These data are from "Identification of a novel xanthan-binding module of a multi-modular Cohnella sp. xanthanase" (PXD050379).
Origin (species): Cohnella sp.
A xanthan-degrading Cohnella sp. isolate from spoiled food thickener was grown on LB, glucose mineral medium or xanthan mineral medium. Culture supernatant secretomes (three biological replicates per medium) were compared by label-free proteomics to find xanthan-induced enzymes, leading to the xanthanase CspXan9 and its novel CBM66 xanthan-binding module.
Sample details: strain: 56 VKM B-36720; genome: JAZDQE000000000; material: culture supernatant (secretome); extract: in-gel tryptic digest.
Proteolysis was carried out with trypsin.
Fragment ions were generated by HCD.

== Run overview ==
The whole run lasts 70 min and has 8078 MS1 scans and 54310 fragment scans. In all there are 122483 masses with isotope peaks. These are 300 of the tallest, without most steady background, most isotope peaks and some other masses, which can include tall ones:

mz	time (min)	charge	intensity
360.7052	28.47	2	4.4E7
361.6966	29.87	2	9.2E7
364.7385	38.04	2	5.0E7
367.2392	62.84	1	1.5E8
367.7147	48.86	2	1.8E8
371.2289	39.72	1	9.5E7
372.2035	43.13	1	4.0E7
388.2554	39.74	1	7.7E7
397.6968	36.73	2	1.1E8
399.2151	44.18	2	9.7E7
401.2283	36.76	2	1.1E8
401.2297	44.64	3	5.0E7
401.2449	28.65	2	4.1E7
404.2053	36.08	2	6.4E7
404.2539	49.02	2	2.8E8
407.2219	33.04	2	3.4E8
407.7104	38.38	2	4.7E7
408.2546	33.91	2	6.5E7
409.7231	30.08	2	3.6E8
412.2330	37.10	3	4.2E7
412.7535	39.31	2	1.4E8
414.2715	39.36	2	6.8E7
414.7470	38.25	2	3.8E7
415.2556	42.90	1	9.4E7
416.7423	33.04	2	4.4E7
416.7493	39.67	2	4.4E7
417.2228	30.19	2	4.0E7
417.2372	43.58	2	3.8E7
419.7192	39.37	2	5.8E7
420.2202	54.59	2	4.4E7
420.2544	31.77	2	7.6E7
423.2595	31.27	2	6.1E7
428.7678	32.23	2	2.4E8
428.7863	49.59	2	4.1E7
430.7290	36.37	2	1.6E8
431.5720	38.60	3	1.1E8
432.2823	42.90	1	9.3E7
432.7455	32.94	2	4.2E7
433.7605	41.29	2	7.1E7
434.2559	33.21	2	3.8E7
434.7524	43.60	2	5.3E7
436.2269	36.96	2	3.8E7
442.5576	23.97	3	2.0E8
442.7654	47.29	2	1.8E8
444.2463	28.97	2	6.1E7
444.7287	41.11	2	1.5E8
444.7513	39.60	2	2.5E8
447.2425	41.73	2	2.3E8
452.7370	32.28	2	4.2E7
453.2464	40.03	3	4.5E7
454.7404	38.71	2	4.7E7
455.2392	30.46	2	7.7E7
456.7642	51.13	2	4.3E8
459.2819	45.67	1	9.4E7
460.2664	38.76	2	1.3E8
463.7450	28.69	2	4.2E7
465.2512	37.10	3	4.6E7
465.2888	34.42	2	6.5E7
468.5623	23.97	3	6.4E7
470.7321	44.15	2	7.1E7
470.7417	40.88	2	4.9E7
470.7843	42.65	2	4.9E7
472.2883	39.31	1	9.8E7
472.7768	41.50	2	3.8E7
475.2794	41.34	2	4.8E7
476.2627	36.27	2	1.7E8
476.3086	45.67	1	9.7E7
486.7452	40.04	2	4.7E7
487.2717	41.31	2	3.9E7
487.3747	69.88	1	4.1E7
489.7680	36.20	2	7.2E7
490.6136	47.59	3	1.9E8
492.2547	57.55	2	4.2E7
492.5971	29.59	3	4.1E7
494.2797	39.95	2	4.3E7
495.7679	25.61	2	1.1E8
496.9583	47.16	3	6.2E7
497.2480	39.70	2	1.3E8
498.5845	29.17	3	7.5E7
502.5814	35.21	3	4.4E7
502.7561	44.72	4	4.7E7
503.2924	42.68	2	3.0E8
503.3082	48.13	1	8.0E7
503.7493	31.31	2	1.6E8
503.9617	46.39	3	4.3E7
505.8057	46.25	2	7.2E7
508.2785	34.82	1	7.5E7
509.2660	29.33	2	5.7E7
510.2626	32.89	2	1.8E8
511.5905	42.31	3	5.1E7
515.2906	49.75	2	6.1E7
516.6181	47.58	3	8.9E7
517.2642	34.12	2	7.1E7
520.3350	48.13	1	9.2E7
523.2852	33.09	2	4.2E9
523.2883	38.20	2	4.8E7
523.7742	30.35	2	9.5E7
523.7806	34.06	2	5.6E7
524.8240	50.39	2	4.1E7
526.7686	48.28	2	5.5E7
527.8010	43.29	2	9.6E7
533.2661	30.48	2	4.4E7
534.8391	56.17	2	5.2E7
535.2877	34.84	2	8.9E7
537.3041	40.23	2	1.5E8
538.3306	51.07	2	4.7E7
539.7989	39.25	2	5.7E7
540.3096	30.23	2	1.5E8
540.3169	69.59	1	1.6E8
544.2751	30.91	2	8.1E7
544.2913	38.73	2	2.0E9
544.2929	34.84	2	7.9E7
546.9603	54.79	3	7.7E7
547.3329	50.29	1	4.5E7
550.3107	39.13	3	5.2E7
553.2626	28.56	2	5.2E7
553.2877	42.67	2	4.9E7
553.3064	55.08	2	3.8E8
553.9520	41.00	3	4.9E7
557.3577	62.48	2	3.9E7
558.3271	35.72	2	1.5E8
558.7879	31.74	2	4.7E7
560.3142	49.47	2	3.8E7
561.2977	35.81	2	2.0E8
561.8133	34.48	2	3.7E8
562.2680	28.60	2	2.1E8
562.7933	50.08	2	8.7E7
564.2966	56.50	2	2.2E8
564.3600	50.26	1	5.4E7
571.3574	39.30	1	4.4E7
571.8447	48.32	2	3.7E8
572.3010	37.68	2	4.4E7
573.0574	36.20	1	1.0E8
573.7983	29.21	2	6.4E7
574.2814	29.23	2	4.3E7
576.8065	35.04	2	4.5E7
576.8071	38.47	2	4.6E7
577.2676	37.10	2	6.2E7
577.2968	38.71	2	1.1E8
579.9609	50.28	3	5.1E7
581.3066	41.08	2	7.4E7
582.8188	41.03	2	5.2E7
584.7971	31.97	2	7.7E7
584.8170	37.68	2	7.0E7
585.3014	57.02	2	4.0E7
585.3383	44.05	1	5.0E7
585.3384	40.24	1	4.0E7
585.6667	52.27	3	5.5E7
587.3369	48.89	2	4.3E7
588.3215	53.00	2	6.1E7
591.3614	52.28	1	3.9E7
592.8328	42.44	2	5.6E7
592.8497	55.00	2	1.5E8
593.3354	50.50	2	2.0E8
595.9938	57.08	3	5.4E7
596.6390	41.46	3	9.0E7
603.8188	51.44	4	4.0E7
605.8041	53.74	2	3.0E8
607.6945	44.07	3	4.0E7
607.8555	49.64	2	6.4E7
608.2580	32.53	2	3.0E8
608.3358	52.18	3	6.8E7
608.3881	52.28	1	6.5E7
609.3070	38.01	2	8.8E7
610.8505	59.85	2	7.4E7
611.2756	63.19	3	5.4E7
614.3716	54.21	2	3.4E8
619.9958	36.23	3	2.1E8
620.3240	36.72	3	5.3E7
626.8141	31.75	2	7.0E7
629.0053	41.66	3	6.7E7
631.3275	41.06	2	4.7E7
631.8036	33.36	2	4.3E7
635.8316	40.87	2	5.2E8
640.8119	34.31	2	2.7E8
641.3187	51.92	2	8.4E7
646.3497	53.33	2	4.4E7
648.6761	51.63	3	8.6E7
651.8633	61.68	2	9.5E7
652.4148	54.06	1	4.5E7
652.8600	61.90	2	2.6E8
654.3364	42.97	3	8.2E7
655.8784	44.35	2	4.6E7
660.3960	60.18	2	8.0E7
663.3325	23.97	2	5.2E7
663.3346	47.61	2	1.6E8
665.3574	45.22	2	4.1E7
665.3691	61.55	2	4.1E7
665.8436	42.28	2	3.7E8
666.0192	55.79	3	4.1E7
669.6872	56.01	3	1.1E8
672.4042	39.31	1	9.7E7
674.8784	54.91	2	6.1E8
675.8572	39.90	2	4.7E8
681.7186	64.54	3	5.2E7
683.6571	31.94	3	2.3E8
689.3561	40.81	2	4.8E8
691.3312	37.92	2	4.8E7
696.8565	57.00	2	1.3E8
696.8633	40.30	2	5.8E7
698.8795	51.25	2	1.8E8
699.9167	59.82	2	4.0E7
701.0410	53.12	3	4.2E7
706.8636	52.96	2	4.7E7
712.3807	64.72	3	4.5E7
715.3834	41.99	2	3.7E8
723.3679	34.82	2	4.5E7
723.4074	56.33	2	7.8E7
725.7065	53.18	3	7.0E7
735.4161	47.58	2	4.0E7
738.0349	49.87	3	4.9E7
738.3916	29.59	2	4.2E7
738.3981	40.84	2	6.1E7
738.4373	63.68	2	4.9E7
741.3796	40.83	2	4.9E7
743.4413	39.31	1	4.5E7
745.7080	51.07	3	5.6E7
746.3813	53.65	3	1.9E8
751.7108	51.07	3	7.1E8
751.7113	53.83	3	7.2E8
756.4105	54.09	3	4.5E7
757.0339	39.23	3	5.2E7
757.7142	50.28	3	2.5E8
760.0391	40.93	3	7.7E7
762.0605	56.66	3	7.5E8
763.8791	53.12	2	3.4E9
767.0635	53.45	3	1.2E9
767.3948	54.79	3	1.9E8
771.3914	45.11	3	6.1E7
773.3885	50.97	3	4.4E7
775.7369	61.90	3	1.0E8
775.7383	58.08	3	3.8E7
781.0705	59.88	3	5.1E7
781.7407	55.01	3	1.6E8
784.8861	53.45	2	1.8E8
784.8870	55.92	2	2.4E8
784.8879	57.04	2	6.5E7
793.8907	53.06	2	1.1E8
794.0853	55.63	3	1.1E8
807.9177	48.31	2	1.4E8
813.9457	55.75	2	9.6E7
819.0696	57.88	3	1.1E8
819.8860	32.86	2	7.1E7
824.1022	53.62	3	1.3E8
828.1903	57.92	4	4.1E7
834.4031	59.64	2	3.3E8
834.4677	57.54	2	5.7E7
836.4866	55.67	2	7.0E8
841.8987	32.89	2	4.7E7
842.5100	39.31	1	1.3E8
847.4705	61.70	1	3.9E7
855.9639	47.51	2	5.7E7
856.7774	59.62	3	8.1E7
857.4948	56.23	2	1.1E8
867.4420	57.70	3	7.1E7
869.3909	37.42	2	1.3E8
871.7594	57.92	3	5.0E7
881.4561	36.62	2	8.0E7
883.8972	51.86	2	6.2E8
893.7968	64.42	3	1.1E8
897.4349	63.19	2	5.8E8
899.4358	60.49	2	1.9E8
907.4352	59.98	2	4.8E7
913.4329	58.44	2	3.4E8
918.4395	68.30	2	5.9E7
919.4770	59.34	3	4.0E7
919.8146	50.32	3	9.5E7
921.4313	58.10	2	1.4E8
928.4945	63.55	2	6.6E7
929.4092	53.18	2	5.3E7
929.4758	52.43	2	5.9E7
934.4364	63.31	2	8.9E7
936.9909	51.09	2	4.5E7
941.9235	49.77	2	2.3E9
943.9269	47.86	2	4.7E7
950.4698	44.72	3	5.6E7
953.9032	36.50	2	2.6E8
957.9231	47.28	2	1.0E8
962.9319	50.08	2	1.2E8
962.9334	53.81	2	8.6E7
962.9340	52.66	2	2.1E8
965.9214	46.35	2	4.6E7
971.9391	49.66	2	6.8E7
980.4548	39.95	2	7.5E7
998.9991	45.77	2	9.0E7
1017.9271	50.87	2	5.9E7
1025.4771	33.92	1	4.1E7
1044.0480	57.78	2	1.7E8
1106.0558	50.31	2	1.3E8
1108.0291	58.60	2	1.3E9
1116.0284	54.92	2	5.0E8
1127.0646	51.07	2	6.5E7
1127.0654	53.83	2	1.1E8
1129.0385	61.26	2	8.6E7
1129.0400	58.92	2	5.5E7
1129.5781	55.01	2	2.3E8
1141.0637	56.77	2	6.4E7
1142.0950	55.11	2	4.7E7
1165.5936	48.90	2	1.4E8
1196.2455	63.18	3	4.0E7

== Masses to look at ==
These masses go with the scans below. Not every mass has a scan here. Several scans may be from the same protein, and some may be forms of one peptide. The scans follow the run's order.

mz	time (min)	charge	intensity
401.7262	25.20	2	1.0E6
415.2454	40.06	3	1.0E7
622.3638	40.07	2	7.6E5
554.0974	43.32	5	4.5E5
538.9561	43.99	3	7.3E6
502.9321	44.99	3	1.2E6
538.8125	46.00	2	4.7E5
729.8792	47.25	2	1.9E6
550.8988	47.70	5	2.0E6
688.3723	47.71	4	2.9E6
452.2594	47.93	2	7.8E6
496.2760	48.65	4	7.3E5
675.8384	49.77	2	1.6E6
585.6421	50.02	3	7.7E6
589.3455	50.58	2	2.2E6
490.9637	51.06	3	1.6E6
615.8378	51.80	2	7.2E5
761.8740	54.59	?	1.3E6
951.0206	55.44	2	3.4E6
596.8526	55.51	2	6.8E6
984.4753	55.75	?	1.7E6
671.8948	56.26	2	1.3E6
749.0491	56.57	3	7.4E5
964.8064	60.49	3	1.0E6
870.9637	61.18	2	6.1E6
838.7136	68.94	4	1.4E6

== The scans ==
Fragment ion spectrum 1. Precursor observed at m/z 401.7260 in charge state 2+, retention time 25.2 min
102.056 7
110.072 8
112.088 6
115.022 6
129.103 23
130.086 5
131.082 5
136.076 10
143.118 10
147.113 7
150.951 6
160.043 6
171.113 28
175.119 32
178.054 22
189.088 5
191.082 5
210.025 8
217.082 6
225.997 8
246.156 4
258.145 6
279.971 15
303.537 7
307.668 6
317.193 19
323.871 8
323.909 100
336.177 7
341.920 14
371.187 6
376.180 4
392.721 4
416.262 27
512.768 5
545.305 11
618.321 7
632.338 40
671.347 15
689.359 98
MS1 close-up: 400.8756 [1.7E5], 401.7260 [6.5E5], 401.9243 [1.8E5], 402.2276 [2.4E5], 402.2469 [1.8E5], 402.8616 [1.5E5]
Fragment assignments:
y7 689.359
y6 632.338
y1 175.119
b2 171.113
y4 416.262
y3 317.193
y7-H2O 671.347
y5 545.305
a2 143.118
immonium E 102.056
y7-H2O++ 336.177
int SE 217.082
y6-H2O++ 307.668
b3 258.145
immonium R-NH3 112.088
int SE-CO 189.088
precursor-H2O++ 392.721
y2 246.156
Top hit: IGSEVAAR - 0.99
From: D-3-phosphoglycerate dehydrogenase (serA, A0ABT6TF53, Cohnella hashimotonis)

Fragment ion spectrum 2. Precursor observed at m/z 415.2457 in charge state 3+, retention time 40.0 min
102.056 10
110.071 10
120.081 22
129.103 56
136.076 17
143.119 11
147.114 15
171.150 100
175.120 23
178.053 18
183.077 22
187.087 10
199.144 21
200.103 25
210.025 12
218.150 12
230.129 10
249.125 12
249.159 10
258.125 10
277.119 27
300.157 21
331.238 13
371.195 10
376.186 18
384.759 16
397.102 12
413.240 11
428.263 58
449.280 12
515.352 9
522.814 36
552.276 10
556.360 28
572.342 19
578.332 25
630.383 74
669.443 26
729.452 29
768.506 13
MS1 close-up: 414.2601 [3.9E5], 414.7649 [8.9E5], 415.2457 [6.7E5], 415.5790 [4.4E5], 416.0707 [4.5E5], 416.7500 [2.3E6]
Fragment assignments:
y4 428.263
y9++ 522.814
y5 556.360
y6 669.443
y10-NH3++ 578.332
b2 200.103
y1 175.120
b2-NH3 183.077
immonium F 120.081
int FEV 376.186
y7++ 384.759
y7 768.506
y8++ 449.280
immonium E 102.056
Top hit: AQFEVIKPGVR - 0.99
From: D-3-phosphoglycerate dehydrogenase (serA, A0ABT6TF53, Cohnella hashimotonis)

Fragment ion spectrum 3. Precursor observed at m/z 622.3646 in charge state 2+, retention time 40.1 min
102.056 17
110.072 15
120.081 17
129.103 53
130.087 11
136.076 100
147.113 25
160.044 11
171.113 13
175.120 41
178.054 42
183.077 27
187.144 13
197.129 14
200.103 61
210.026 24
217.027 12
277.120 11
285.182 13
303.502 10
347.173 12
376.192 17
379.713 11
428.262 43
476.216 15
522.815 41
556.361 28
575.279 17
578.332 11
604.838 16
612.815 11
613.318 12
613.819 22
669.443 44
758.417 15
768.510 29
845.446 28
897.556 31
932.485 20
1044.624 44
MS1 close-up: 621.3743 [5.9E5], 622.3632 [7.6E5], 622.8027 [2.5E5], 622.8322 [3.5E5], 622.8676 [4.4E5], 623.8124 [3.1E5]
The same neutral mass as scan 2, in a different charge state and at about the same time. Recurring here: scan 2's b2, y1, y4, y5, y6, y7 and y9++.
Fragment assignments:
b2 200.103
y6 669.443
y9 1044.624
y4 428.262
y1 175.120
y9++ 522.815
y8 897.556
y7 768.510
y5 556.361
b2-NH3 183.077
b5 575.279
immonium F 120.081
immonium E 102.056
b4 476.216
b3 347.173
int FE 277.120
y10-NH3++ 578.332
Top hit: AQFEVIKPGVR - 0.99
From: D-3-phosphoglycerate dehydrogenase (serA, A0ABT6TF53, Cohnella hashimotonis)

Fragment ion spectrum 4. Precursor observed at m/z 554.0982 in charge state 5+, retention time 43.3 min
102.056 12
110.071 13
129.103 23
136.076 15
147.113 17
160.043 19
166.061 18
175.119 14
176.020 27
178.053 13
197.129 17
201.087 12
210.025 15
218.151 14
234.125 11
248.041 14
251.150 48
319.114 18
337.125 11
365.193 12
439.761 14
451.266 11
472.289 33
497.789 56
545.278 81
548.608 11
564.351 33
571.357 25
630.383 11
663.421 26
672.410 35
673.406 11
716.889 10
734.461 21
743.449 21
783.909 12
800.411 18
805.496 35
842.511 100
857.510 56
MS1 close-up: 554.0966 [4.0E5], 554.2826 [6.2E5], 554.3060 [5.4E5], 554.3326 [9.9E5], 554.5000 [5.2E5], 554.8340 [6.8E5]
Fragment assignments: no ion series assigned
Top hit: no reliable match

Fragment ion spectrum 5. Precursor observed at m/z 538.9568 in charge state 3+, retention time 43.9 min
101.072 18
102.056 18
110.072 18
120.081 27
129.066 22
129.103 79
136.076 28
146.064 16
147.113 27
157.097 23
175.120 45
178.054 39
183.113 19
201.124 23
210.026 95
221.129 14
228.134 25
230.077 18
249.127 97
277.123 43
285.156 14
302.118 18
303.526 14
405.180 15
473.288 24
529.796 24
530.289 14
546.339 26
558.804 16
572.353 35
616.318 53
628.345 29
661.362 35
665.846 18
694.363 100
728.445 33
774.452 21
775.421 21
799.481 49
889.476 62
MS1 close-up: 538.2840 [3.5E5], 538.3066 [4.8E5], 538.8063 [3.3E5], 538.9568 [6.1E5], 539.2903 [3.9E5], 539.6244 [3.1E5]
Fragment assignments:
y13++ 694.363
y8 889.476
y11++ 616.318
y1 175.120
y6 661.362
y5 546.339
b3 228.134
b2 129.066
y7 774.452
a2 101.072
y12++ 665.846
y10++ 558.804
b4 285.156
Top hit: AGVGVDNIDLDAATKR - 0.99
From: D-3-phosphoglycerate dehydrogenase (serA, A0ABT6TF53, Cohnella hashimotonis)

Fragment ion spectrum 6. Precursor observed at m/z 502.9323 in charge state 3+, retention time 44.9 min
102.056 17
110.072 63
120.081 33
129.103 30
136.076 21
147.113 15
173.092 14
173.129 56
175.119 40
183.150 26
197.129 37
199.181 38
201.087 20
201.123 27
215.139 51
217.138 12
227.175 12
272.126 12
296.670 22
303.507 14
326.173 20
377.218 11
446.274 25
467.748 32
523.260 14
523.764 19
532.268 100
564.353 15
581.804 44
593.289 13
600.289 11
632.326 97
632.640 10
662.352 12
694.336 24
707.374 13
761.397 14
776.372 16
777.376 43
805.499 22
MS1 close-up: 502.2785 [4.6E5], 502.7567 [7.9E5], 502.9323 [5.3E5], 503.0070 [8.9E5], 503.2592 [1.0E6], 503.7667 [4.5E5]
Fragment assignments:
y8++ 532.268
y10++ 632.326
int TV-CO 173.129
a2 215.139
y9++ 581.804
y1 175.119
immonium F 120.081
y7++ 467.748
int TV 201.123
y4++ 296.670
b3-H2O 326.173
y8-H2O++ iso1 523.764
a1 102.056
y8-H2O++ 523.260
Top hit: EITVENIDNFRR at M+1 - 0.99
From: Leucine--tRNA ligase (leuS, A0ABT6TL95, Cohnella hashimotonis)

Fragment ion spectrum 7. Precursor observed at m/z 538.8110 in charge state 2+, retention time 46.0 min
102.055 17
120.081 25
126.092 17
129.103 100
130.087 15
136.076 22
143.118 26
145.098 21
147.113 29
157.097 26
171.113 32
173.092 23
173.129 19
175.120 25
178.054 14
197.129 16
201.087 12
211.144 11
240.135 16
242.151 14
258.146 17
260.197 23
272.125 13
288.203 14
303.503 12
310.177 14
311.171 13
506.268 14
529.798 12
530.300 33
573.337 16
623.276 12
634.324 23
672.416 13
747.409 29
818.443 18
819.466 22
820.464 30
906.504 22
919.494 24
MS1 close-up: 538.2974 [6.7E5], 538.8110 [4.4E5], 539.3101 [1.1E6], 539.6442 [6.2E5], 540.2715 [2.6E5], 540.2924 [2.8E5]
Fragment assignments:
precursor-NH3++ 530.300
b1 171.113
a1 143.118
immonium F 120.081
y1 175.120
y7 819.466
y8 906.504
b2 258.146
immonium E 102.055
b2-H2O 240.135
y5 573.337
y2 288.203
Top hit: (ac)-KSFVGVELR - 0.90
From: D-3-phosphoglycerate dehydrogenase (serA, A0ABT6TF53, Cohnella hashimotonis)

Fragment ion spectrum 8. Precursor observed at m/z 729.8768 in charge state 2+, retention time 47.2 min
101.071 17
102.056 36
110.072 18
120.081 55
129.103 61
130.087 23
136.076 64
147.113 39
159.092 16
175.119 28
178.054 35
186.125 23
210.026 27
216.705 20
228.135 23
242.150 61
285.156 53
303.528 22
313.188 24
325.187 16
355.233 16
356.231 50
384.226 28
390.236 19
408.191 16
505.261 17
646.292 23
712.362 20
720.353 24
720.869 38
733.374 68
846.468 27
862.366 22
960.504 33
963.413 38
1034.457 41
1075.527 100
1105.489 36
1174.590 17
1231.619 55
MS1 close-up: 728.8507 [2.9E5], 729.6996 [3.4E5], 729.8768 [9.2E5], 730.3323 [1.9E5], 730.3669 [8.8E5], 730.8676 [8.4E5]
Against scan 5, the neutral mass is about 156.11 Da lighter. The peaks in common include scan 5's b3 and b4. Moved by the same mass: scan 5's y5 to 390.236 (y4 here), y6 to 505.261 (y5 here), y8 to 733.374 (y7 here).
Fragment assignments:
y10 1075.527
y7 733.374
y1-H2O 129.103
y12 1231.619
b4 285.156
a5 356.231
y1 147.113
precursor-H2O++ 720.869
y9 960.504
b5 384.226
y8 846.468
int GVGV 313.188
b3 228.135
y1-NH3 130.087
y4 390.236
y11 1174.590
a2 101.071
y5 505.261
Top hit: AGVGVDNIDLDAATK - 0.99
From: D-3-phosphoglycerate dehydrogenase (serA, A0ABT6TF53, Cohnella hashimotonis)

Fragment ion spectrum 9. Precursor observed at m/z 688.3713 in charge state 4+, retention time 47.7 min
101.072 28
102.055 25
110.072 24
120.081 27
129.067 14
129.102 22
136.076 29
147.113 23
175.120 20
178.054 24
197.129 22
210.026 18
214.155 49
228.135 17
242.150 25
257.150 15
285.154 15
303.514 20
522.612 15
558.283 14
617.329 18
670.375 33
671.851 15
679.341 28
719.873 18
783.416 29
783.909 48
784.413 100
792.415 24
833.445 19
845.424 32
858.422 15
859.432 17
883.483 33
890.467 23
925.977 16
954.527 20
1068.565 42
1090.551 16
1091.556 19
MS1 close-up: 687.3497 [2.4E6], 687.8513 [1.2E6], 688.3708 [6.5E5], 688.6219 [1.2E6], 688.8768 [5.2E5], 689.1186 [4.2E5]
Fragment assignments: no ion series assigned
Top hit: not identified

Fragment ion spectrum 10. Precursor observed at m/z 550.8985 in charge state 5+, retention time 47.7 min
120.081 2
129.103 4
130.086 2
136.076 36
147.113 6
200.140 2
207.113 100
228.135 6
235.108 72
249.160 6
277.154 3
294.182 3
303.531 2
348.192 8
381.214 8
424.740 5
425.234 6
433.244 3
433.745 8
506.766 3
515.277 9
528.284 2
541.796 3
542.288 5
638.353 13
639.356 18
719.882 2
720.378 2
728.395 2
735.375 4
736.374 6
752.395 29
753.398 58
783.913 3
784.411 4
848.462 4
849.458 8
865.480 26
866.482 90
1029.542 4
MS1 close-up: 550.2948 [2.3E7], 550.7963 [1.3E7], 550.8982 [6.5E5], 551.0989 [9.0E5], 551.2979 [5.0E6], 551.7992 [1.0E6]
Fragment assignments: no ion series assigned
Top hit: no reliable match

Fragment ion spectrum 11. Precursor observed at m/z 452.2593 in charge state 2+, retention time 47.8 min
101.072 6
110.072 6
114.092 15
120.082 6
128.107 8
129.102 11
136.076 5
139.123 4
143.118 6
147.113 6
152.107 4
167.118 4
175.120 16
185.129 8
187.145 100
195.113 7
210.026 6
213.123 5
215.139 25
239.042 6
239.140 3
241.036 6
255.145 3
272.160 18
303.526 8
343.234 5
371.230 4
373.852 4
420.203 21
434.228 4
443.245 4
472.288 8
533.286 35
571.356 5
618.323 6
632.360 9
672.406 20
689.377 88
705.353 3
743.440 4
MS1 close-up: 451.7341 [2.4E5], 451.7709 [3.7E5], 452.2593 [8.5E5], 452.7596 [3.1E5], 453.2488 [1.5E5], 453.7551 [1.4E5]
Fragment assignments:
a2 187.145
y7 689.377
y5 533.286
b2 215.139
y4 420.203
b3 272.160
y1 175.120
y6 632.360
a4 343.234
b4 371.230
Top hit: TLGVLGMGR - 0.99
From: D-3-phosphoglycerate dehydrogenase (serA, A0ABT6TF53, Cohnella hashimotonis)

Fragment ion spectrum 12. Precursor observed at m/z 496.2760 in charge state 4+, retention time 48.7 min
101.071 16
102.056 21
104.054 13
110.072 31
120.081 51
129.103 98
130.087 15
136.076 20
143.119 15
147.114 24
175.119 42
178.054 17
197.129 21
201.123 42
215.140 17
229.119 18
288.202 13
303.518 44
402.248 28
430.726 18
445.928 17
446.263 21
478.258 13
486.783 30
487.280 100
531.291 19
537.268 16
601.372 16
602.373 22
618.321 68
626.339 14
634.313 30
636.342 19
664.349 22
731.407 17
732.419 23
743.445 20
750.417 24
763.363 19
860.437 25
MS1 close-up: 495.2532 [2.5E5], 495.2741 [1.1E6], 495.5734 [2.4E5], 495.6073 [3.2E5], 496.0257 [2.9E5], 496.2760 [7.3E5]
Fragment assignments: no ion series assigned
Top hit: none found

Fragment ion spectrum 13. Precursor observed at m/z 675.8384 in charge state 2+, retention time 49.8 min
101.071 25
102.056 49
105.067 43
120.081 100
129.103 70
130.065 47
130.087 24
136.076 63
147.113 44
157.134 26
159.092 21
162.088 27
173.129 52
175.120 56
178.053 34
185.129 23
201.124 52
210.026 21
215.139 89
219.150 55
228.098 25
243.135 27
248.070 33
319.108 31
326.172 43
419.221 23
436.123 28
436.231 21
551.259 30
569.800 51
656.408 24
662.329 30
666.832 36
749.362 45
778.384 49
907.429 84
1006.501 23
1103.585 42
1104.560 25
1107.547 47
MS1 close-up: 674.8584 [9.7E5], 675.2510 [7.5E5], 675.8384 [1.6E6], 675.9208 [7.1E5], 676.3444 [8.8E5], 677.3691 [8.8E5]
Fragment assignments:
immonium F 120.081
a2 215.139
y7 907.429
y1 175.120
y6 778.384
a1 102.056
y9 1107.547
b3-H2O 326.172
precursor-NH3++ 666.832
y4 551.259
b2 243.135
y8 1006.501
y3 436.231
Top hit: EITVENIDNFR at M+1 - 0.99
From: Leucine--tRNA ligase (leuS, A0ABT6TL95, Cohnella hashimotonis)

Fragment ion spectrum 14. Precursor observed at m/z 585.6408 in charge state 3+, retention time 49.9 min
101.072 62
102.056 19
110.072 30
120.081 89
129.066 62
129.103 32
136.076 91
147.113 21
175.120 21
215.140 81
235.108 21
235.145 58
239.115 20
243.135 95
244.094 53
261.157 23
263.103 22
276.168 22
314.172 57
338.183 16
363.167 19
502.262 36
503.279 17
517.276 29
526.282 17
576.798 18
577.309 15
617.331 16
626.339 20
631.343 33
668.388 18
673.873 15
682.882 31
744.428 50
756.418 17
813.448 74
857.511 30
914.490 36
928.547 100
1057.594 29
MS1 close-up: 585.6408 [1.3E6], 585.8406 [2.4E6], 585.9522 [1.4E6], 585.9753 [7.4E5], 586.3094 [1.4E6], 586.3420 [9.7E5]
Fragment assignments:
immonium F 120.081
int IT 215.140
y7 813.448
b2 129.066
a2 101.072
b3 244.094
y8 914.490
y4 502.262
y12++ 682.882
immonium H 110.072
y9-H2O++ 517.276
y2 276.168
int DF 263.103
y1 175.120
int DF-CO 235.108
y11++ 626.339
int HT 239.115
immonium E 102.056
y9++ 526.282
y13++ 756.418
y11-H2O++ 617.331
int TVH 338.183
y12-H2O++ 673.873
Top hit: GADFITVHTPLTPETR - 0.99
From: D-3-phosphoglycerate dehydrogenase (serA, A0ABT6TF53, Cohnella hashimotonis)

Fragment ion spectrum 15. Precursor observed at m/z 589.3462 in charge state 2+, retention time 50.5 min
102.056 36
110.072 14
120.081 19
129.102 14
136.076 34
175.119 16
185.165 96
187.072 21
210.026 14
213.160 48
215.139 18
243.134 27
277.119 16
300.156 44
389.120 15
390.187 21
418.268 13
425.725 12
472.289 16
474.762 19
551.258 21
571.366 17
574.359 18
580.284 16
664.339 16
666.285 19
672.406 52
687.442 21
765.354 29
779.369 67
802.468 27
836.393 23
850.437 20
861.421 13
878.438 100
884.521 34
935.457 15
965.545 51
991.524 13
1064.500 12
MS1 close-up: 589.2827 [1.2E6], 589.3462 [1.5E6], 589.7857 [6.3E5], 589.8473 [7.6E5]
Fragment assignments:
a2 185.165
b2 213.160
immonium Y 136.076
y8 802.468
y7 687.442
y6 574.359
y1-H2O 129.102
y4 418.268
Top hit: VLYDLGVVATK - 0.99
From: Leucine--tRNA ligase (leuS, A0ABT6TL95, Cohnella hashimotonis)

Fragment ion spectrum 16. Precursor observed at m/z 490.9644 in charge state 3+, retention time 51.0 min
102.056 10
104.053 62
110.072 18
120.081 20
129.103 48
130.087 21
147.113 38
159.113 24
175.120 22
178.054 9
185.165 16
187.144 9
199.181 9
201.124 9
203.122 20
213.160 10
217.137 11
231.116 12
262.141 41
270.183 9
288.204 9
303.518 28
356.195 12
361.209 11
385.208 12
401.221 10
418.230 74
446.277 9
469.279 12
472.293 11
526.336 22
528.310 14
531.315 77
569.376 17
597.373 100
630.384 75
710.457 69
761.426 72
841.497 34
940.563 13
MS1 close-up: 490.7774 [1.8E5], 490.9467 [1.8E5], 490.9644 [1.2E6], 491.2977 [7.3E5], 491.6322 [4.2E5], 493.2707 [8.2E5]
Fragment assignments:
b7 597.373
y5 531.315
y6 630.384
y4 418.230
y7 761.426
b8 710.457
immonium M 104.053
y1-H2O 129.103
y2 262.141
y1 147.113
b9 841.497
b6 526.336
y1-NH3 130.087
int MV-CO 203.122
a7 569.376
int IV-CO 185.165
b10 940.563
int MV 231.116
int LGVD 385.208
y3 361.209
int MVLG 401.221
int IV 213.160
int IVG 270.183
Top hit: KIVGGAAIMVLGVDK - 0.99
From: D-3-phosphoglycerate dehydrogenase (serA, A0ABT6TF53, Cohnella hashimotonis)

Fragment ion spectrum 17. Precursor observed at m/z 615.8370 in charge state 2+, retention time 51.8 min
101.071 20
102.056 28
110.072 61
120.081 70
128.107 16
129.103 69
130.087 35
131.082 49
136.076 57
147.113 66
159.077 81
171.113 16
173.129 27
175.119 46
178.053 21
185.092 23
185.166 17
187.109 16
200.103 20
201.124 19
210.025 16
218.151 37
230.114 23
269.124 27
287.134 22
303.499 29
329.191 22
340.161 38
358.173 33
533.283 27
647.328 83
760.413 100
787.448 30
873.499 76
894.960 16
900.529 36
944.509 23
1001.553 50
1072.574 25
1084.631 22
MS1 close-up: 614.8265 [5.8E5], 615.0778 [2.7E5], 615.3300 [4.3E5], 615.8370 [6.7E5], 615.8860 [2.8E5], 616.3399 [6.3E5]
Fragment assignments:
y7 760.413
y6 647.328
b2 159.077
y8 873.499
immonium F 120.081
y10 1001.553
a2 131.082
y1 175.119
b5-H2O 340.161
b5 358.173
y5 533.283
b4-H2O 269.124
b3 230.114
y3 329.191
b4 287.134
int AAG 200.103
Top hit: SAAGALLNGFGPR - 0.99
From: D-3-phosphoglycerate dehydrogenase (serA, A0ABT6TF53, Cohnella hashimotonis)

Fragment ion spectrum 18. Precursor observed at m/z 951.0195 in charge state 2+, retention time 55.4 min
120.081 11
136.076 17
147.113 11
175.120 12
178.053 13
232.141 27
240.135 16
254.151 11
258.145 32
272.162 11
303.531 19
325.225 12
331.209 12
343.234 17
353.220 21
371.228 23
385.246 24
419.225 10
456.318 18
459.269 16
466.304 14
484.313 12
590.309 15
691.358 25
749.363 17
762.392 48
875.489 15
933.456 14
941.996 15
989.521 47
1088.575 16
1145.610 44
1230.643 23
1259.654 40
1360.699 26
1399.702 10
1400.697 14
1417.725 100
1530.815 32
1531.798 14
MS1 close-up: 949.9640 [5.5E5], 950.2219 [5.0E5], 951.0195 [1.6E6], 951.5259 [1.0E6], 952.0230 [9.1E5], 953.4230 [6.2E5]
Fragment assignments:
y14 1417.725
y7 762.392
y9 989.521
y11 1145.610
y12 1259.654
b3 258.145
y15 1530.815
y2 232.141
y13 1360.699
y6 691.358
int GTLL 385.246
b4 371.228
b4-H2O 353.220
a5 456.318
a4 343.234
b3-H2O 240.135
y4 459.269
y8 875.489
y5 590.309
b5-H2O 466.304
y14-NH3 1400.697
y3 331.209
y1 175.120
b5 484.313
int GTL 272.162
int GTL-H2O 254.151
y14-H2O 1399.702
Top hit: VGTLLGTNGVNIATMQVGR - 0.99
From: D-3-phosphoglycerate dehydrogenase (serA, A0ABT6TF53, Cohnella hashimotonis)

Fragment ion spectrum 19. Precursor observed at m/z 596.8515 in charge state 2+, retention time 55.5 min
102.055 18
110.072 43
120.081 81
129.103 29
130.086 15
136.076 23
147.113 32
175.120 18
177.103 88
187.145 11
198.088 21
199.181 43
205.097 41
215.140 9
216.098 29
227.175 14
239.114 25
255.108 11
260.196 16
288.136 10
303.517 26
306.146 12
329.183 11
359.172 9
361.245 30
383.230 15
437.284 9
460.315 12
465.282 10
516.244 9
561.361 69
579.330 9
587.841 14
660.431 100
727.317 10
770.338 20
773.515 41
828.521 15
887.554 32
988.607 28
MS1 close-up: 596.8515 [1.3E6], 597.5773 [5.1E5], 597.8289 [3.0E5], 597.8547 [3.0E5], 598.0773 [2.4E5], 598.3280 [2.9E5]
Fragment assignments:
y6 660.431
a2 177.103
immonium F 120.081
y5 561.361
y7 773.515
b2 205.097
y8 887.554
y1 147.113
y3 361.245
int TN 216.098
y1-H2O 129.103
y9 988.607
int TN-H2O 198.088
y2 260.196
y1-NH3 130.086
precursor-H2O++ 587.841
b3 306.146
y4 460.315
int TNL 329.183
int TL-CO 187.145
b3-H2O 288.136
b5-NH3 516.244
int TL 215.140
Top hit: GFTNLVTVTLK - 0.99
From: D-3-phosphoglycerate dehydrogenase (serA, A0ABT6TF53, Cohnella hashimotonis)

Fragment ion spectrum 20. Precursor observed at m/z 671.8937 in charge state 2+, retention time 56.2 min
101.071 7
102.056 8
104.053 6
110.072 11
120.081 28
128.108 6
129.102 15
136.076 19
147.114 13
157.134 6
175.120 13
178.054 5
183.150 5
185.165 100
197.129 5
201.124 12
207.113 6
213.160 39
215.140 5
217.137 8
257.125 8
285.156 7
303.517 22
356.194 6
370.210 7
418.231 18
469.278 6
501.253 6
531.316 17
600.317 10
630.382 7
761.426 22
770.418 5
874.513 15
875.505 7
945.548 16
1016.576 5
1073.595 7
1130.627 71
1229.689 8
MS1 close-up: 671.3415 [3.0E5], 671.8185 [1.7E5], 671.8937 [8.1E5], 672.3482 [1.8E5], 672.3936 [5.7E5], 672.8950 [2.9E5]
Compared with scan 16, the neutral mass is about 128.10 Da lighter. Shared peaks include that scan's y1, y4, y5, y6 and y7. Shifted by that mass: scan 16's b7 to 469.278 (b6 here).
Fragment assignments:
a2 185.165
y12 1130.627
b2 213.160
y7 761.426
y4 418.231
y5 531.316
y9 945.548
y1-H2O 129.102
y8 874.513
y1 147.114
int GGAA 257.125
y13 1229.689
y6 630.382
y11 1073.595
int VGGA 285.156
b6 469.278
immonium M 104.053
y10 1016.576
Top hit: IVGGAAIMVLGVDK - 0.99
From: D-3-phosphoglycerate dehydrogenase (serA, A0ABT6TF53, Cohnella hashimotonis)

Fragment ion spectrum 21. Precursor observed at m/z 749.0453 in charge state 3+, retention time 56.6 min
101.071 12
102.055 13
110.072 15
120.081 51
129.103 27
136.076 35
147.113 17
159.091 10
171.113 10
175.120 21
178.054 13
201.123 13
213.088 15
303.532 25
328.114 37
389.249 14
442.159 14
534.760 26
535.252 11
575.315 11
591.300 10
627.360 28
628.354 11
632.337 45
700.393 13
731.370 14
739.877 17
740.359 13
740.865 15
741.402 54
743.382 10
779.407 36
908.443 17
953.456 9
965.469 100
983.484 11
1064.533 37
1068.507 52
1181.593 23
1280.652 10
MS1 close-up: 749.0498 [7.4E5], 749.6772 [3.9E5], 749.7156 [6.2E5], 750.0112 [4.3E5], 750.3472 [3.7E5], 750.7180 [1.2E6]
Fragment assignments:
y9 965.469
b7 741.402
b10 1068.507
immonium F 120.081
y6 632.337
y10 1064.533
int PDD 328.114
y7 779.407
b6 627.360
b10++ 534.760
b11 1181.593
y1 175.120
y8 908.443
int PD 213.088
y3 389.249
int NPDD 442.159
immonium E 102.055
y5 575.315
b11++ 591.300
b12 1280.652
Top hit: SRGNVINPDDIVGEFGADTLR - 0.99
From: Leucine--tRNA ligase (leuS, A0ABT6TL95, Cohnella hashimotonis)

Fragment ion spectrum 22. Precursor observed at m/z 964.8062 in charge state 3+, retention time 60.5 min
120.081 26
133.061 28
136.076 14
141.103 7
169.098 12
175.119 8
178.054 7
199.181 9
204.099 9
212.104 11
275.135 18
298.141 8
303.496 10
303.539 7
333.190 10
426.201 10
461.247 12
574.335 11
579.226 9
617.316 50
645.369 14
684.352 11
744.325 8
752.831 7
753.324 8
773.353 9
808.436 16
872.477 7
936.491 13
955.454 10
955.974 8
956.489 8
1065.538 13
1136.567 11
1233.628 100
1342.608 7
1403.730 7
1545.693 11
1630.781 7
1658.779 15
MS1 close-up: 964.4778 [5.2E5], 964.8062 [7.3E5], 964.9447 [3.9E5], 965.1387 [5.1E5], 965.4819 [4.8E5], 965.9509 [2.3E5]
Fragment assignments:
y11 1233.628
y11++ 617.316
immonium F 120.081
y7 808.436
b15 1658.779
immonium Y 136.076
y6 645.369
y8 936.491
y9 1065.538
y4 461.247
int PA 169.098
y5 574.335
y10 1136.567
b14 1545.693
y3 333.190
int PAEQ 426.201
b14++ 773.353
int PAE 298.141
y1 175.119
a15 1630.781
y13 1403.730
int PA-CO 141.103
Top hit: GFNVLHPM(ox)GWDAFGLPAEQYALQTGR at M+1 - 0.50; alternatively GFNVLH(ox)PMGWDAFGLPAEQYALQTGR at M+1 - 0.35
The peaks do not settle the modification site.
From: Leucine--tRNA ligase (leuS, A0ABT6TL95, Cohnella hashimotonis)

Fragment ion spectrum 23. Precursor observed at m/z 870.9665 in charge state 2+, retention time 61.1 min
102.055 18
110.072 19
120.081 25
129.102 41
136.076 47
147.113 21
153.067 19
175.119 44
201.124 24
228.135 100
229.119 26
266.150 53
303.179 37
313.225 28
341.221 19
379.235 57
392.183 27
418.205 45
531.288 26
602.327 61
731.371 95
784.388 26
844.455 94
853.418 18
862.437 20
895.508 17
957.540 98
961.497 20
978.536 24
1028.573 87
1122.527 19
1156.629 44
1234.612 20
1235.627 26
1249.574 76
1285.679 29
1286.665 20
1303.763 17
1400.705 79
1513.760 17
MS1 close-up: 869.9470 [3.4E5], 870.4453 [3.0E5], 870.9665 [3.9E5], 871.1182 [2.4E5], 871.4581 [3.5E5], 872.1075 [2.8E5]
Fragment assignments:
b3 228.135
y9 957.540
y7 731.371
y8 844.455
y10 1028.573
y13 1400.705
y6 602.327
y4 418.205
y11 1156.629
y1 175.119
y3 303.179
y12 1285.679
a4 313.225
int ID 229.119
y5 531.288
b8 784.388
int ID-CO 201.124
b4 341.221
immonium E 102.055
Top hit: GGIIDEQALIEAIDAGR - 0.99
From: D-3-phosphoglycerate dehydrogenase (serA, A0ABT6TF53, Cohnella hashimotonis)

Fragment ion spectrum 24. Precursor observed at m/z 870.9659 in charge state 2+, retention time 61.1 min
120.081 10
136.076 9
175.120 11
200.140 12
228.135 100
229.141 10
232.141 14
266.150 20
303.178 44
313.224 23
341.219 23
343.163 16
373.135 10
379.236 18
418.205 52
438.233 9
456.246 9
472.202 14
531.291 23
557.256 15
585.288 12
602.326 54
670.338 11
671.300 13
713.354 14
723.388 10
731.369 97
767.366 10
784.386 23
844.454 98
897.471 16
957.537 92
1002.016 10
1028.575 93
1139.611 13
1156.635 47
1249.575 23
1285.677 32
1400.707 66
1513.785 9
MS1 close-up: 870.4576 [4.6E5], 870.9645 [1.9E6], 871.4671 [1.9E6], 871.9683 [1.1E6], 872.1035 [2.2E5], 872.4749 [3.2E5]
The same precursor as scan 23 and at about the same time. Recurring here: scan 23's y6, y7, y8, y9, y10, y11, y12 and y13.
Fragment assignments:
b3 228.135
y8 844.454
y7 731.369
y10 1028.575
y9 957.537
y13 1400.707
y6 602.326
y4 418.205
y11 1156.635
y3 303.178
y12 1285.677
y5 531.291
a4 313.224
b4 341.219
b8 784.386
b9 897.471
y2 232.141
b7 713.354
a3 200.140
b6 585.288
y1 175.120
int DEQ 373.135
b8-NH3 767.366
b5 456.246
y14 1513.785
b5-H2O 438.233
Top hit: GGIIDEQALIEAIDAGR - 0.99
From: D-3-phosphoglycerate dehydrogenase (serA, A0ABT6TF53, Cohnella hashimotonis)

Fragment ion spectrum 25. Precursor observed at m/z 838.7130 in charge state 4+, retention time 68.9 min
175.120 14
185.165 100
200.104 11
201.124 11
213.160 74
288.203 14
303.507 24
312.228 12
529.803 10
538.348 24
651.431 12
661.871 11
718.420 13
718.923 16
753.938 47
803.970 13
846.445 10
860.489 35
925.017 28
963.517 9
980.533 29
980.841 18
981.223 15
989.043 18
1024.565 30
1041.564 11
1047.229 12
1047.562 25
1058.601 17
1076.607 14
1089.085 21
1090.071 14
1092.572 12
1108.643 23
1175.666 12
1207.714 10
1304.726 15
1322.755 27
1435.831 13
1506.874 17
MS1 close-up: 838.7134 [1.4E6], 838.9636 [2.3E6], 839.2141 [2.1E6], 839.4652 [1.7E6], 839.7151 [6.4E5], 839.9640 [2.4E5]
Fragment assignments:
a2 185.165
b2 213.160
y13++ 753.938
y15++ 860.489
y18++ 1024.565
y27+++ 980.533
y16++ 925.017
y11 1322.755
y29+++ iso1 1047.562
y4 538.348
y9 1108.643
y19++ 1089.085
y17++ 989.043
b11-H2O 1058.601
y13 1506.874
y12++ iso1 718.923
b13 1304.726
y1 175.120
b11 1076.607
y2 288.203
y12 1435.831
y12++ 718.420
b3 312.228
b12 1175.666
y29+++ 1047.229
y5 651.431
int AQ 200.104
int VT 201.124
y11++ 661.871
y10 1207.714
b11-H2O++ 529.803
Top hit: VIVTPHLGASTVEAQENVAIDVSEQLLHILR - 0.99
From: D-3-phosphoglycerate dehydrogenase (serA, A0ABT6TF53, Cohnella hashimotonis)

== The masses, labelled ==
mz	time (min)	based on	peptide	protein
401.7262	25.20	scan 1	IGSEVAAR	serA
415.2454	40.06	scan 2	AQFEVIKPGVR	serA
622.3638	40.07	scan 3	AQFEVIKPGVR	serA
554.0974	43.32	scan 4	unassigned	-
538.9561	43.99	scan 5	AGVGVDNIDLDAATKR	serA
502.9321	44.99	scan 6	EITVENIDNFRR at M+1	leuS
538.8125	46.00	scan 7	(ac)-KSFVGVELR	serA
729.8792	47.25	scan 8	AGVGVDNIDLDAATK	serA
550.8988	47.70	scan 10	unassigned	-
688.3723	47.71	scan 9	unassigned	-
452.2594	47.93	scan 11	TLGVLGMGR	serA
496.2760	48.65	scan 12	unassigned	-
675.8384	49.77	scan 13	EITVENIDNFR at M+1	leuS
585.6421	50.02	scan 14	GADFITVHTPLTPETR	serA
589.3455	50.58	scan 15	VLYDLGVVATK	leuS
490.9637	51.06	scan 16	KIVGGAAIMVLGVDK	serA
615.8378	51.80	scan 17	SAAGALLNGFGPR	serA
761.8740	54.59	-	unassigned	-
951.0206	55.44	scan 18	VGTLLGTNGVNIATMQVGR	serA
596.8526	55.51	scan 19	GFTNLVTVTLK	serA
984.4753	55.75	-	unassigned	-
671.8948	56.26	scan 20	IVGGAAIMVLGVDK	serA
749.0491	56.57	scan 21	SRGNVINPDDIVGEFGADTLR	leuS
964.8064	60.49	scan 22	GFNVLHPM(ox)GWDAFGLPAEQYALQTGR at M+1 (site uncertain)	leuS
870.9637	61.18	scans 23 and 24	GGIIDEQALIEAIDAGR	serA
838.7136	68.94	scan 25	VIVTPHLGASTVEAQENVAIDVSEQLLHILR	serA

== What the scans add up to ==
- Scans 1, 2, 3, 5, 7, 8, 11, 14, 16, 17, 18, 19, 20, 23, 24 and 25: 14 peptides of D-3-phosphoglycerate dehydrogenase (serA, A0ABT6TF53, Cohnella hashimotonis). These scans cover residues 72-87, 132-140, 143-159, 195-210, 216-226, 233-249, 275-305, 411-421, 428-440 and 472-505 of its 530 residues.
- Scans 6, 13, 15, 21 and 22: 5 peptides of Leucine--tRNA ligase (leuS, A0ABT6TL95, Cohnella hashimotonis). These scans cover residues 76-101, 105-116, 554-564 and 587-607 of its 812 residues.